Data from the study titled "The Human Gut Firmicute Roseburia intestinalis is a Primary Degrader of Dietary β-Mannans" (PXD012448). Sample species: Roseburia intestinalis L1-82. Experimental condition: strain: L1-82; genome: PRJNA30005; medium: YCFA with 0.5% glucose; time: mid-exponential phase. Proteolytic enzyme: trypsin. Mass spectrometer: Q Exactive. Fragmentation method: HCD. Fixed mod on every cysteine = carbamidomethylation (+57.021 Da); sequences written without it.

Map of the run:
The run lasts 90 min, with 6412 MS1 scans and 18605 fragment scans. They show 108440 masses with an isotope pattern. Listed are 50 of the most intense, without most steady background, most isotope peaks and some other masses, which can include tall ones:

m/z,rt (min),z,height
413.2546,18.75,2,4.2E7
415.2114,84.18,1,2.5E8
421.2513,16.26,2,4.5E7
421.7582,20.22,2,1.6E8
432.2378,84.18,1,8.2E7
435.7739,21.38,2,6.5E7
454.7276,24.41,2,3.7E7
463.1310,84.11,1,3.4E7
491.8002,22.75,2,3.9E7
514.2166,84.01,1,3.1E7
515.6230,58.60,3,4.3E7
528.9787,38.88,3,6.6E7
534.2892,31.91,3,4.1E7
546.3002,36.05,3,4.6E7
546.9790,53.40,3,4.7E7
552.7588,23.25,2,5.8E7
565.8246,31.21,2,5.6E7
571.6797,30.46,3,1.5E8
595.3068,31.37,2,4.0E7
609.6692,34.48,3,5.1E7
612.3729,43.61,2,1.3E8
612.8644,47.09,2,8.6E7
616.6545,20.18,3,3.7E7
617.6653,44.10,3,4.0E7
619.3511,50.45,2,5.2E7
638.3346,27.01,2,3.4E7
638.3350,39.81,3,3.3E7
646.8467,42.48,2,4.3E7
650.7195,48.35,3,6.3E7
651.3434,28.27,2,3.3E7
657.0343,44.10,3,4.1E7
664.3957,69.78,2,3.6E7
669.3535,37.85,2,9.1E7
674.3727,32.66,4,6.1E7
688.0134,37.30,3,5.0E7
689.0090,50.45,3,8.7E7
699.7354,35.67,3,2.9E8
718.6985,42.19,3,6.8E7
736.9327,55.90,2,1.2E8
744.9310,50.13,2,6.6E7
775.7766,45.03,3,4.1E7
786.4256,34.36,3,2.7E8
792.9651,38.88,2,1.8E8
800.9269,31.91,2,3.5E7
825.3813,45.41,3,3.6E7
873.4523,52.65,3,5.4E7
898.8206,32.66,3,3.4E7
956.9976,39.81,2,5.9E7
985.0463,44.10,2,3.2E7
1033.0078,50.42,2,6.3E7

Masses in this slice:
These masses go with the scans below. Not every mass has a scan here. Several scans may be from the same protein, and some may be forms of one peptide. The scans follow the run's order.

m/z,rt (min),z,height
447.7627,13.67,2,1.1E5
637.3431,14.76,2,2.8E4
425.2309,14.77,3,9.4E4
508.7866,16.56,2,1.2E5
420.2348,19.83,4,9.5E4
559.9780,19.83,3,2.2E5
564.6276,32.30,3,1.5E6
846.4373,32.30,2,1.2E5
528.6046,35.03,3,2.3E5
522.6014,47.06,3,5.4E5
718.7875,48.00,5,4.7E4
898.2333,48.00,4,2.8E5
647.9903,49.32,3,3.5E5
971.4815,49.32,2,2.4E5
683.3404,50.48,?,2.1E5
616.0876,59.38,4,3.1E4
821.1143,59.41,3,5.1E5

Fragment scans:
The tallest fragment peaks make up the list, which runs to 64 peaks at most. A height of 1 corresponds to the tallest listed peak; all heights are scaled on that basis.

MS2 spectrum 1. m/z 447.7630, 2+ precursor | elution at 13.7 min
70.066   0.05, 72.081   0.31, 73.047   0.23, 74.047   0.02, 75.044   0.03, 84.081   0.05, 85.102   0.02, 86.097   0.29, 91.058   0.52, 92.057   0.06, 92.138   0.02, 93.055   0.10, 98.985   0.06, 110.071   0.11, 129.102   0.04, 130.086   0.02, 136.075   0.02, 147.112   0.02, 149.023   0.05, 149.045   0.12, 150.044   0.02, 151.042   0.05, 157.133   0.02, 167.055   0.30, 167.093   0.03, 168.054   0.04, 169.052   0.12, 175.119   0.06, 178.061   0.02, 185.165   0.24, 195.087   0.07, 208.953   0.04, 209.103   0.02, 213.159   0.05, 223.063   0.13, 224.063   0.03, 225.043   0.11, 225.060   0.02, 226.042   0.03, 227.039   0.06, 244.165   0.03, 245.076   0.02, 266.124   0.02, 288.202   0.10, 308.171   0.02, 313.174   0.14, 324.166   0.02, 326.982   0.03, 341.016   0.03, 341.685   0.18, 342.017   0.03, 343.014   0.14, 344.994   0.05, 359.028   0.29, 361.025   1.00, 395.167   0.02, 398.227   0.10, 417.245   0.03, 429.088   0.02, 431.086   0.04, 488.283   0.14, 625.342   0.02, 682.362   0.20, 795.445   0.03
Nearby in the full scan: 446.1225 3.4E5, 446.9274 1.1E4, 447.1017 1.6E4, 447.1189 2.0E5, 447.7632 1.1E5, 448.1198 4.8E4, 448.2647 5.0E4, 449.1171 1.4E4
Peaks accounted for: 175.12 (y1+); 288.20 (y2+); 417.25 (y3+); 488.28 (y4+); 625.34 (y5+); 313.17 (y5++); 682.36 (y6+); 341.69 (y6++); 795.45 (y7+); 398.23 (y7++); 213.16 (b2+); 185.17 (a2+); 266.12 (GHA internal); 308.17 (LGH internal); 395.17 (GHAE internal); 72.08 (immonium V); 86.10 (immonium L/I); 110.07 (immonium H)
Candidate sequences:
1) VLGHAEIR: 0.99
Protein: Translation initiation factor IF-2 (infB, C7GDK7)

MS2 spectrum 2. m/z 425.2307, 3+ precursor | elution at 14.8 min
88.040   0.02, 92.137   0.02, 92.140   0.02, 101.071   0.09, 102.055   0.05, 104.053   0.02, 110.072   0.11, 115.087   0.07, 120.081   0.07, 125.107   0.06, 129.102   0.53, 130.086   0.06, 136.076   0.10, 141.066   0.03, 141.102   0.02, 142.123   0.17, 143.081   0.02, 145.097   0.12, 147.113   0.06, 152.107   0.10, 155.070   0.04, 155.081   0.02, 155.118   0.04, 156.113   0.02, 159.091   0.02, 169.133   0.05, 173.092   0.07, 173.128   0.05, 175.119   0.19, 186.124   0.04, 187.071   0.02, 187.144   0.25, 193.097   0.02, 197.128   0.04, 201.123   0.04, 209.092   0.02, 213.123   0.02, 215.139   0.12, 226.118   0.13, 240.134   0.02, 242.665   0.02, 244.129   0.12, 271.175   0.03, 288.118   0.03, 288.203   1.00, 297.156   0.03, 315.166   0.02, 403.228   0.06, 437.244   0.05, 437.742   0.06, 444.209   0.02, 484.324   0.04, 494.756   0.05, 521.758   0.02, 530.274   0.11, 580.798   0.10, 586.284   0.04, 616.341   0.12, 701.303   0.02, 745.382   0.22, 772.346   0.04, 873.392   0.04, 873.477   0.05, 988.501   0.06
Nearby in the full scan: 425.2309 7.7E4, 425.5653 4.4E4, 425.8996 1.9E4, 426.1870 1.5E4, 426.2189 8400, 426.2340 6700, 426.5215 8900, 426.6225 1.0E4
Peaks accounted for: 175.12 (y1+); 288.20 (y2+); 403.23 (y3+); 616.34 (y5+); 745.38 (y6+); 873.48 (y7+); 437.24 (y7++); 988.50 (y8+); 494.76 (y8++); 530.27 (y9++); 580.80 (y10++); 215.14 (b2+); 271.18 (y2-NH3+); 521.76 (y9-NH3++); 197.13 (b2-H2O+); 187.14 (a2+); 145.10 (TA-CO internal); 155.08 (TA-H2O internal); 173.09 (TA internal); 187.07 (AD internal); 244.13 (DK internal); 288.12 (TAD internal); 315.17 (ADK internal); 444.21 (ADKE internal); 88.04 (immonium D); 102.06 (immonium E)
Candidate sequences:
1) LTADKENVDIR: 0.99
Protein: Translation initiation factor IF-2 (infB, C7GDK7)

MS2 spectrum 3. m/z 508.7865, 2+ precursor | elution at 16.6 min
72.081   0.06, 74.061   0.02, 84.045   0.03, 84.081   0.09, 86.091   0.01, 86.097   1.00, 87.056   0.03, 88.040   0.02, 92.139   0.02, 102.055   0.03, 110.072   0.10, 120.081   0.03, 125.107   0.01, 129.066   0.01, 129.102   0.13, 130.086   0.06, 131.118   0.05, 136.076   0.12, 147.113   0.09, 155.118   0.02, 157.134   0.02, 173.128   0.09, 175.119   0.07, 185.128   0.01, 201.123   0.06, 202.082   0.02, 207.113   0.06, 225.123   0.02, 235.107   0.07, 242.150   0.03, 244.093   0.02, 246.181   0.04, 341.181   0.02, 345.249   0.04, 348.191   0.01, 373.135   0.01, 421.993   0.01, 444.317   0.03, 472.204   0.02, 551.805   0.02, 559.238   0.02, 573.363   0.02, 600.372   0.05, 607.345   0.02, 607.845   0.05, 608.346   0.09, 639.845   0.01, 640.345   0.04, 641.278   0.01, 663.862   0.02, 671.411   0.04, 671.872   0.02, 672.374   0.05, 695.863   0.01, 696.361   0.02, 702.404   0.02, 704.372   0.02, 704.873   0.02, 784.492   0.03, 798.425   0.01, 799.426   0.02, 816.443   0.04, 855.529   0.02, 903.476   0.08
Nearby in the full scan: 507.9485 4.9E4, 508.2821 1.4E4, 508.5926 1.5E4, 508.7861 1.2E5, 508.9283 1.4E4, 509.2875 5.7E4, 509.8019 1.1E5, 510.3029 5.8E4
Peaks accounted for: 147.11 (y1+); 246.18 (y2+); 345.25 (y3+); 444.32 (y4+); 573.36 (y5+); 702.40 (y6+); 816.44 (y7+); 903.48 (y8+); 201.12 (b2+); 129.10 (y1-H2O+); 130.09 (y1-NH3+); 799.43 (y7-NH3+); 173.13 (a2+); 202.08 (SN internal); 244.09 (NE internal); 373.14 (NEE internal); 472.20 (NEEV internal); 72.08 (immonium V); 84.05 (immonium E-H2O); 84.08 (immonium K-NH3); 86.10 (immonium L/I); 87.06 (immonium N); 102.06 (immonium E)
Candidate sequences:
1) LSNEEVVVK: 0.99
Protein: Translation initiation factor IF-2 (infB, C7GDK7)

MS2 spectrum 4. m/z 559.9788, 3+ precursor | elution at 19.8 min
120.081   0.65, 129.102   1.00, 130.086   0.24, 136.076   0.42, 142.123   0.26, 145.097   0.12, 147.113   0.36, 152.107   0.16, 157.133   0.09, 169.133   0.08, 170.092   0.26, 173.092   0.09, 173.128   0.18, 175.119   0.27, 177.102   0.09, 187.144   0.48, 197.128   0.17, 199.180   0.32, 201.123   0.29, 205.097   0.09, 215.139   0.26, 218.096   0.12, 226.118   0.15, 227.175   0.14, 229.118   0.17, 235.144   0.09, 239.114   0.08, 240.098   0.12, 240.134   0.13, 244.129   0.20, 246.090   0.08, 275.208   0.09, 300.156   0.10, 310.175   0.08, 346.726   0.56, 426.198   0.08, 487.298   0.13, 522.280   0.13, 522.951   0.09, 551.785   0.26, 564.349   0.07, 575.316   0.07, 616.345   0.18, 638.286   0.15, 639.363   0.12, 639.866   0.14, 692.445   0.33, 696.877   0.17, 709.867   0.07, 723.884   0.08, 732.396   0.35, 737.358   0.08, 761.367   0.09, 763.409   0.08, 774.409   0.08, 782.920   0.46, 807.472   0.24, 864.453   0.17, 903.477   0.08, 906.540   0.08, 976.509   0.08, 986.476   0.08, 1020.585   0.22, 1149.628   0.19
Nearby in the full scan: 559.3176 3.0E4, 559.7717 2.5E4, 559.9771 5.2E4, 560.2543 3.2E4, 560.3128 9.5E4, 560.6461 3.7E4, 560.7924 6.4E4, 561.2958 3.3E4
Relative to scan 2, this peptide measures about 404.24 Da heavier. Shared peaks include that scan's b2+. Moved by the same mass, divided by the ion's charge: scan 2's y2+ to 692.45 (y5+ here), y3+ to 807.47 (y6+ here), y5+ to 1020.59 (y8+ here), y6+ to 1149.63 (y9+ here), y7++ to 639.36 (y10++ here).
Peaks accounted for: 147.11 (y1+); 310.18 (y2+); 692.45 (y5+); 346.73 (y5++); 807.47 (y6+); 906.54 (y7+); 1020.59 (y8+); 1149.63 (y9+); 575.32 (y9++); 639.36 (y10++); 696.88 (y11++); 732.40 (y12++); 782.92 (y13++); 522.28 (y13+++); 215.14 (b2+); 986.48 (b9+); 129.10 (y1-H2O+); 130.09 (y1-NH3+); 723.88 (y12-NH3++); 774.41 (y13-NH3++); 197.13 (b2-H2O+); 187.14 (a2+); 145.10 (TA-CO internal); 173.09 (TA internal); 201.12 (DI-CO internal); 229.12 (DI internal); 244.13 (DK internal); 136.08 (immonium Y); 639.87 (y10++ iso1)
Candidate sequences:
1) LTADKENVDIRLYK: 0.99
Protein: Translation initiation factor IF-2 (infB, C7GDK7)

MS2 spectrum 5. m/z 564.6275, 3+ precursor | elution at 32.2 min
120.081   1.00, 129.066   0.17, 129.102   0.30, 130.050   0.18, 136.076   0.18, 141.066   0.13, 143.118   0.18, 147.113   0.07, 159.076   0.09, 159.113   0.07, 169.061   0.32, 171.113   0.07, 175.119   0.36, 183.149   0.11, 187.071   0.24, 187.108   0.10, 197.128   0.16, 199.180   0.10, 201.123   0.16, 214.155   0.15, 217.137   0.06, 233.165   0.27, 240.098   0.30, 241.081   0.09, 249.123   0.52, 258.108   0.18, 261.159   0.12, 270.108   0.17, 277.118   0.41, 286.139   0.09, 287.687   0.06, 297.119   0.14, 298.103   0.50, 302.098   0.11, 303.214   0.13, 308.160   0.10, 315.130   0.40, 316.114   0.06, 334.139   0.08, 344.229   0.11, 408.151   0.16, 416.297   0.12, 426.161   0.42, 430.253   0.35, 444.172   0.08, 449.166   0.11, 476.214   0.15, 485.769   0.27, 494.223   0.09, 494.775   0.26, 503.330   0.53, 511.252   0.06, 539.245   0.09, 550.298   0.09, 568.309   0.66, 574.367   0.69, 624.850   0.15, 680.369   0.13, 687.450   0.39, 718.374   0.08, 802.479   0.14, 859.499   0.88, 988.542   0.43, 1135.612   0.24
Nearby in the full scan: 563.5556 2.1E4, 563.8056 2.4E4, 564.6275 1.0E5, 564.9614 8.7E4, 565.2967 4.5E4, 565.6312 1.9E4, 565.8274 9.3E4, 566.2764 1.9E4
Peaks accounted for: 175.12 (y1+); 303.21 (y2+); 416.30 (y3+); 503.33 (y4+); 574.37 (y5+); 287.69 (y5++); 687.45 (y6+); 344.23 (y6++); 802.48 (y7+); 859.50 (y8+); 430.25 (y8++); 988.54 (y9+); 494.78 (y9++); 1135.61 (y10+); 568.31 (y10++); 624.85 (y11++); 187.07 (b2+); 316.11 (b3+); 444.17 (b4+); 485.77 (y9-H2O++); 680.37 (y12-NH3++); 169.06 (b2-H2O+); 298.10 (b3-H2O+); 426.16 (b4-H2O+); 539.25 (b5-H2O+); 159.08 (a2+); 201.12 (SL internal); 233.17 (IF-CO internal); 240.10 (EQ-H2O internal); 249.12 (FE-CO internal); 258.11 (EQ internal); 261.16 (IF internal); 277.12 (FE internal); 286.14 (GDL internal); 297.12 (GEQ-H2O internal); 302.10 (EGD internal); 315.13 (GEQ internal); 334.14 (FEG internal); 449.17 (FEGD internal); 120.08 (immonium F)
Candidate sequences:
1) EGEQIFEGDLASLKR: 0.99
Protein: Translation initiation factor IF-2 (infB, C7GDK7)

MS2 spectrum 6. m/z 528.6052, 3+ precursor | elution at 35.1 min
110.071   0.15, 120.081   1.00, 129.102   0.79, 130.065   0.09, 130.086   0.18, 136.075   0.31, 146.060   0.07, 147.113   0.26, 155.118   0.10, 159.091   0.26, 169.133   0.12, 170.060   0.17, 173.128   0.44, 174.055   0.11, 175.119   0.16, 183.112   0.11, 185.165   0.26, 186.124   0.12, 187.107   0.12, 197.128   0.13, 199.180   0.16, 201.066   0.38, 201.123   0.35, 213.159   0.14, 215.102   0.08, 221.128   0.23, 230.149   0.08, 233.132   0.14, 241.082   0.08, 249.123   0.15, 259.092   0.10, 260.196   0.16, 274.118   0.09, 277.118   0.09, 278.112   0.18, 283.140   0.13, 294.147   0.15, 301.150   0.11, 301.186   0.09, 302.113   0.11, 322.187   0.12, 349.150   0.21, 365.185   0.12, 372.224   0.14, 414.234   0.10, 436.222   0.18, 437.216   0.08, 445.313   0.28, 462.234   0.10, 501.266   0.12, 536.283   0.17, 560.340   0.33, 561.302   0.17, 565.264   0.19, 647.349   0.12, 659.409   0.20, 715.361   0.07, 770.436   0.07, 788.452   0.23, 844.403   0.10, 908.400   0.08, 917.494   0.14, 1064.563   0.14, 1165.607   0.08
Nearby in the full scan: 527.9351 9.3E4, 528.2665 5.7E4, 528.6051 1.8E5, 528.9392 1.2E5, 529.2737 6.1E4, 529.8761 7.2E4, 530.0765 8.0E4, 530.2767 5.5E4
Peaks accounted for: 147.11 (y1+); 294.15 (y2+); 365.19 (y3+); 436.22 (y4+); 565.26 (y5+); 908.40 (y8+); 213.16 (b2+); 561.30 (b5+); 129.10 (y1-H2O+); 130.09 (y1-NH3+); 230.15 (y2-CH4SO+); 277.12 (y2-NH3+); 301.19 (y3-CH4SO+); 372.22 (y4-CH4SO+); 501.27 (y5-CH4SO+); 715.36 (y7-CH4SO+); 844.40 (y8-CH4SO+); 185.17 (a2+); 136.08 (immonium Y)
Candidate sequences:
1) VIYNAIEDVEAAM(ox)K with an M+2 precursor: 0.99
Protein: Translation initiation factor IF-2 (infB, C7GDK7)

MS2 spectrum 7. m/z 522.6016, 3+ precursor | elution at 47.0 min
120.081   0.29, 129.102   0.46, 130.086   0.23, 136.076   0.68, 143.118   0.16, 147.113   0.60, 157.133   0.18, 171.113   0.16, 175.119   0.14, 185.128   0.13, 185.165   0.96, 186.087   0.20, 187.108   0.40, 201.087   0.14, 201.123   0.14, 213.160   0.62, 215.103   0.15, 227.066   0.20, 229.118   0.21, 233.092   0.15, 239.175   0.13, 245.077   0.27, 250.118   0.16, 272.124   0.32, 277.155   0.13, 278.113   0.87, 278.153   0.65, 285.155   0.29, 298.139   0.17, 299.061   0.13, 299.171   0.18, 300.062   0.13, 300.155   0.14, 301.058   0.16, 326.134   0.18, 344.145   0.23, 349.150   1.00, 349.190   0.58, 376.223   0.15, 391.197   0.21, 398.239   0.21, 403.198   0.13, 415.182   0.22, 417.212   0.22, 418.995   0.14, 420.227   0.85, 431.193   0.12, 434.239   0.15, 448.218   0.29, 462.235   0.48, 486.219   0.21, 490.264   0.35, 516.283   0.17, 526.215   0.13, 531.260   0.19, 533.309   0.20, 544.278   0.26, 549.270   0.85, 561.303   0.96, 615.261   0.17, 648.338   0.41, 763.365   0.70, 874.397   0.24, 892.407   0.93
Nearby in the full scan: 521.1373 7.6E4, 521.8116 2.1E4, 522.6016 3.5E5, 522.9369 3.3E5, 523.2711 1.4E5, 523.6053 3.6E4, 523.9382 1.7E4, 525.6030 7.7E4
Peaks accounted for: 147.11 (y1+); 278.15 (y2+); 349.19 (y3+); 420.23 (y4+); 549.27 (y5+); 648.34 (y6+); 763.37 (y7+); 892.41 (y8+); 213.16 (b2+); 376.22 (b3+); 490.26 (b4+); 561.30 (b5+); 129.10 (y1-H2O+); 130.09 (y1-NH3+); 403.20 (y4-NH3+); 531.26 (y5-H2O+); 874.40 (y8-H2O+); 544.28 (b5-NH3+); 185.17 (a2+); 533.31 (a5+); 157.13 (AI-CO internal); 185.13 (AI internal); 186.09 (NA internal); 187.11 (DV-CO internal); 201.09 (EA internal); 201.12 (VE-CO internal); 215.10 (DV internal); 227.07 (ED-H2O internal); 229.12 (VE internal); 245.08 (ED internal); 250.12 (YN-CO internal); 272.12 (EAA internal); 277.16 (IY internal); 278.11 (YN internal); 299.17 (NAI internal); 300.16 (VEA internal); 326.13 (EDV-H2O internal); 344.15 (EDV internal); 349.15 (YNA internal); 391.20 (IYN internal); 415.18 (DVEA internal); 462.24 (IYNA internal); 136.08 (immonium Y)
Candidate sequences:
1) VIYNAIEDVEAAMK: 0.99
Protein: Translation initiation factor IF-2 (infB, C7GDK7)

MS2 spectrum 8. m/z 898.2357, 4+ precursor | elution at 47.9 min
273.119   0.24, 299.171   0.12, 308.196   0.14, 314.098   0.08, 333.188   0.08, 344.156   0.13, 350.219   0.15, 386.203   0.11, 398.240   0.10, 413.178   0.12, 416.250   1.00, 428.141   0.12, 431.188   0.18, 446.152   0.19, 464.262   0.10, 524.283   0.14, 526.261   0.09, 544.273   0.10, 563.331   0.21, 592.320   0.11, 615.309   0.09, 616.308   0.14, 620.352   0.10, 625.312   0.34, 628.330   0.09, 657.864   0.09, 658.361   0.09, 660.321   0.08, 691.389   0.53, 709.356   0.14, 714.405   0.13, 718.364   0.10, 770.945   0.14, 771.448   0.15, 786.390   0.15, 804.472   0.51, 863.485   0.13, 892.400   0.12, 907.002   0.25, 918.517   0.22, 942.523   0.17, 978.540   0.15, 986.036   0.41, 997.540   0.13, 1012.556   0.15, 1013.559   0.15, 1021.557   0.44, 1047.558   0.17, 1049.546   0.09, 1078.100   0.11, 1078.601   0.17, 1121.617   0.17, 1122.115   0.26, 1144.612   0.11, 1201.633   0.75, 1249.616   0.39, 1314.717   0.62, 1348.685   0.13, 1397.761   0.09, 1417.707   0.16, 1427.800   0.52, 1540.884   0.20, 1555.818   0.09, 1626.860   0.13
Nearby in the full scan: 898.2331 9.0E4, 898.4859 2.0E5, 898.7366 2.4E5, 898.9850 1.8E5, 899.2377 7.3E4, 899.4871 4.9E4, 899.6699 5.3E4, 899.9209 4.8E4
Peaks accounted for: 416.25 (y4+); 628.33 (y6+); 997.54 (y9+); 333.19 (y9+++); 1144.61 (y10+); 1201.63 (y11+); 1314.72 (y12+); 657.86 (y12++); 1427.80 (y13+); 714.41 (y13++); 1540.88 (y14+); 770.95 (y14++); 863.49 (y16++); 907.00 (y17++); 942.52 (y18++); 986.04 (y19++); 1021.56 (y20++); 1078.10 (y21++); 1121.62 (y22++); 350.22 (b3+); 464.26 (b5+); 563.33 (b6+); 620.35 (b7+); 691.39 (b8+); 804.47 (b9+); 918.52 (b10+); 1047.56 (b11+); 524.28 (b11++); 1249.62 (b13+); 625.31 (b13++); 1348.69 (b14+); 718.36 (b15++); 398.24 (y4-H2O+); 592.32 (y11-H2O++); 1012.56 (y20-H2O++); 616.31 (b13-H2O++); 1417.71 (b15-H2O+); 709.36 (b15-H2O++); 273.12 (ASN internal); 299.17 (AIN internal); 344.16 (ASNA internal); 386.20 (SNAI internal); 446.15 (NESD internal); 658.36 (y12++ iso1); 771.45 (y14++ iso1); 1078.60 (y21++ iso1); 1122.12 (y22++ iso1)
Candidate sequences:
1) VIHGGVGAINESDVSLASASNAIIIGFNVRPDPTAK: 0.99
Protein: Translation initiation factor IF-2 (infB, C7GDK7)

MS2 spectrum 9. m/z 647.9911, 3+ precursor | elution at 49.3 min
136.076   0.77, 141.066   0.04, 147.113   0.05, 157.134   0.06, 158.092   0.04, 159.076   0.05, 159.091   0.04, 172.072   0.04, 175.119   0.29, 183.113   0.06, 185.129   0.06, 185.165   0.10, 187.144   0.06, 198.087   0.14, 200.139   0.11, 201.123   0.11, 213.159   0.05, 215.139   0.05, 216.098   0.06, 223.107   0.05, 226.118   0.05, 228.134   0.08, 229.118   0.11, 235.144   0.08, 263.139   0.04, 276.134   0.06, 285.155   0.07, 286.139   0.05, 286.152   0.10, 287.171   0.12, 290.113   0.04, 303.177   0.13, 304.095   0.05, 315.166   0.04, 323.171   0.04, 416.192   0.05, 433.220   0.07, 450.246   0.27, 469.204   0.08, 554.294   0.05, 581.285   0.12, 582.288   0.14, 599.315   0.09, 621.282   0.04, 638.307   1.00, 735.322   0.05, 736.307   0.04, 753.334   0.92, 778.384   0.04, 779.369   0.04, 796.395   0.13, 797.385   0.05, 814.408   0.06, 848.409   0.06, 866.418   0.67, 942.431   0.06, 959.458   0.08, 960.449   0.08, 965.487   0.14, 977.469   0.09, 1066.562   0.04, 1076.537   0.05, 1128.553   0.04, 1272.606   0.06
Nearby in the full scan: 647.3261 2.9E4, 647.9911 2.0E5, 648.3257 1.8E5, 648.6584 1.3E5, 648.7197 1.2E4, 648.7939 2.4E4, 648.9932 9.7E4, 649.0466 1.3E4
Peaks accounted for: 175.12 (y1+); 303.18 (y2+); 450.25 (y3+); 581.29 (y4+); 638.31 (y5+); 753.33 (y6+); 866.42 (y7+); 965.49 (y8+); 1128.55 (y9+); 1272.61 (y11+); 159.08 (b2+); 216.10 (b3+); 315.17 (b4+); 599.32 (b7+); 814.41 (b10+); 977.47 (b11+); 1076.54 (b12+); 158.09 (y1-NH3+); 286.15 (y2-NH3+); 433.22 (y3-NH3+); 621.28 (y5-NH3+); 735.32 (y6-H2O+); 736.31 (y6-NH3+); 848.41 (y7-H2O+); 141.07 (b2-H2O+); 198.09 (b3-H2O+); 469.20 (b6-NH3+); 582.29 (b7-NH3+); 796.40 (b10-H2O+); 797.39 (b10-NH3+); 959.46 (b11-H2O+); 960.45 (b11-NH3+); 287.17 (a4+); 157.13 (IA-CO internal); 172.07 (GN internal); 185.13 (IA internal); 185.17 (VL-CO internal); 200.14 (NI-CO internal); 201.12 (LD-CO internal); 213.16 (VL internal); 228.13 (NI internal); 229.12 (LD internal); 235.14 (YV-CO internal); 263.14 (YV internal); 276.13 (FQ internal); 285.16 (GNI internal); 286.14 (LDG internal); 304.10 (DGM internal); 136.08 (immonium Y)
Candidate sequences:
1) ASGVGNIAGSYVLDGMFQR: 0.99
Protein: Translation initiation factor IF-2 (infB, C7GDK7)

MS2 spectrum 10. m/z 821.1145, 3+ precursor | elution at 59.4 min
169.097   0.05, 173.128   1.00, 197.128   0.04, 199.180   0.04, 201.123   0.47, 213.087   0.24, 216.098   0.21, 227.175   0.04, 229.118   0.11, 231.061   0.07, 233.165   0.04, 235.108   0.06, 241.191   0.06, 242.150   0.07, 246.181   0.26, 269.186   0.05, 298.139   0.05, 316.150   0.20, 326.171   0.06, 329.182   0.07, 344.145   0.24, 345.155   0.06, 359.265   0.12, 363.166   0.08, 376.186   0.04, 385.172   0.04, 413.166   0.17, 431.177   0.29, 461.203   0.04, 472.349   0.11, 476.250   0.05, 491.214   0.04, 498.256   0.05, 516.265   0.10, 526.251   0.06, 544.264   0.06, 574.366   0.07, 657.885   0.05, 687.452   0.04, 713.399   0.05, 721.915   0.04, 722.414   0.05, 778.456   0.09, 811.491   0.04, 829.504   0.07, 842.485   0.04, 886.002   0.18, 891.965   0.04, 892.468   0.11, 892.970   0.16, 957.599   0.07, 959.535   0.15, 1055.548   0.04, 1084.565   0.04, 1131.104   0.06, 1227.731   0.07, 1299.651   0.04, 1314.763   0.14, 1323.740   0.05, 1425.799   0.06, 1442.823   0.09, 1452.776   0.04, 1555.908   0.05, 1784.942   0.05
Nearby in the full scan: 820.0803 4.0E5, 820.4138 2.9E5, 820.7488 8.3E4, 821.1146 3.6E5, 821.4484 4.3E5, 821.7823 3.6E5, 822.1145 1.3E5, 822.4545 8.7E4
Peaks accounted for: 246.18 (y2+); 359.27 (y3+); 472.35 (y4+); 829.50 (y7+); 957.60 (y8+); 1227.73 (y11+); 1314.76 (y12+); 657.89 (y12++); 1442.82 (y13+); 721.92 (y13++); 1555.91 (y14+); 778.46 (y14++); 842.49 (y15++); 886.00 (y16++); 959.54 (y17++); 1131.10 (y20++); 201.12 (b2+); 316.15 (b3+); 431.18 (b4+); 544.26 (b5+); 811.49 (y7-H2O+); 1425.80 (y13-NH3+); 713.40 (y13-NH3++); 298.14 (b3-H2O+); 413.17 (b4-H2O+); 526.25 (b5-H2O+); 173.13 (a2+); 516.27 (a5+); 199.18 (II-CO internal); 216.10 (SQ internal); 227.18 (II internal); 229.12 (LD internal); 231.06 (DD internal); 235.11 (FS internal); 242.15 (QI internal); 329.18 (SQI internal); 344.15 (LDD internal); 345.16 (FSQ-H2O internal); 363.17 (FSQ internal); 376.19 (DLF internal); 476.25 (LFSQ internal); 491.21 (DDLF internal); 722.41 (y13++ iso1)
Candidate sequences:
1) SLDDLFSQIQSGNVKELDIIVK: 0.99
Protein: Translation initiation factor IF-2 (infB, C7GDK7)

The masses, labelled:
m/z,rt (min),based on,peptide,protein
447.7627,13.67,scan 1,VLGHAEIR,infB
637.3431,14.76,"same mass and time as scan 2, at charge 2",LTADKENVDIR,infB
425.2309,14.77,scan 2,LTADKENVDIR,infB
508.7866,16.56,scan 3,LSNEEVVVK,infB
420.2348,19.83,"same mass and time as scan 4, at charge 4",LTADKENVDIRLYK,infB
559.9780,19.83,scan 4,LTADKENVDIRLYK,infB
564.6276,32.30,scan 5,EGEQIFEGDLASLKR,infB
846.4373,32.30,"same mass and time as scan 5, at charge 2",EGEQIFEGDLASLKR,infB
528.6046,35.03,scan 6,VIYNAIEDVEAAM(ox)K with an M+2 precursor,infB
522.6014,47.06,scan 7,VIYNAIEDVEAAMK,infB
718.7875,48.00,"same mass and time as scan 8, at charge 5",VIHGGVGAINESDVSLASASNAIIIGFNVRPDPTAK,infB
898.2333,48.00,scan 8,VIHGGVGAINESDVSLASASNAIIIGFNVRPDPTAK,infB
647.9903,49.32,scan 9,ASGVGNIAGSYVLDGMFQR,infB
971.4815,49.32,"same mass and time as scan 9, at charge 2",ASGVGNIAGSYVLDGMFQR,infB
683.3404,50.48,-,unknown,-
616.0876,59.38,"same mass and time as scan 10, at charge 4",SLDDLFSQIQSGNVKELDIIVK,infB
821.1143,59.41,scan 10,SLDDLFSQIQSGNVKELDIIVK,infB

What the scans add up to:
- Scans 1, 2, 3, 4, 5, 6, 7, 8, 9 and 10: 9 peptides of Translation initiation factor IF-2 (infB, C7GDK7). These scans cover residues 772-793, 810-882, 893-900, 905-923 and 932-946 of its 986 residues.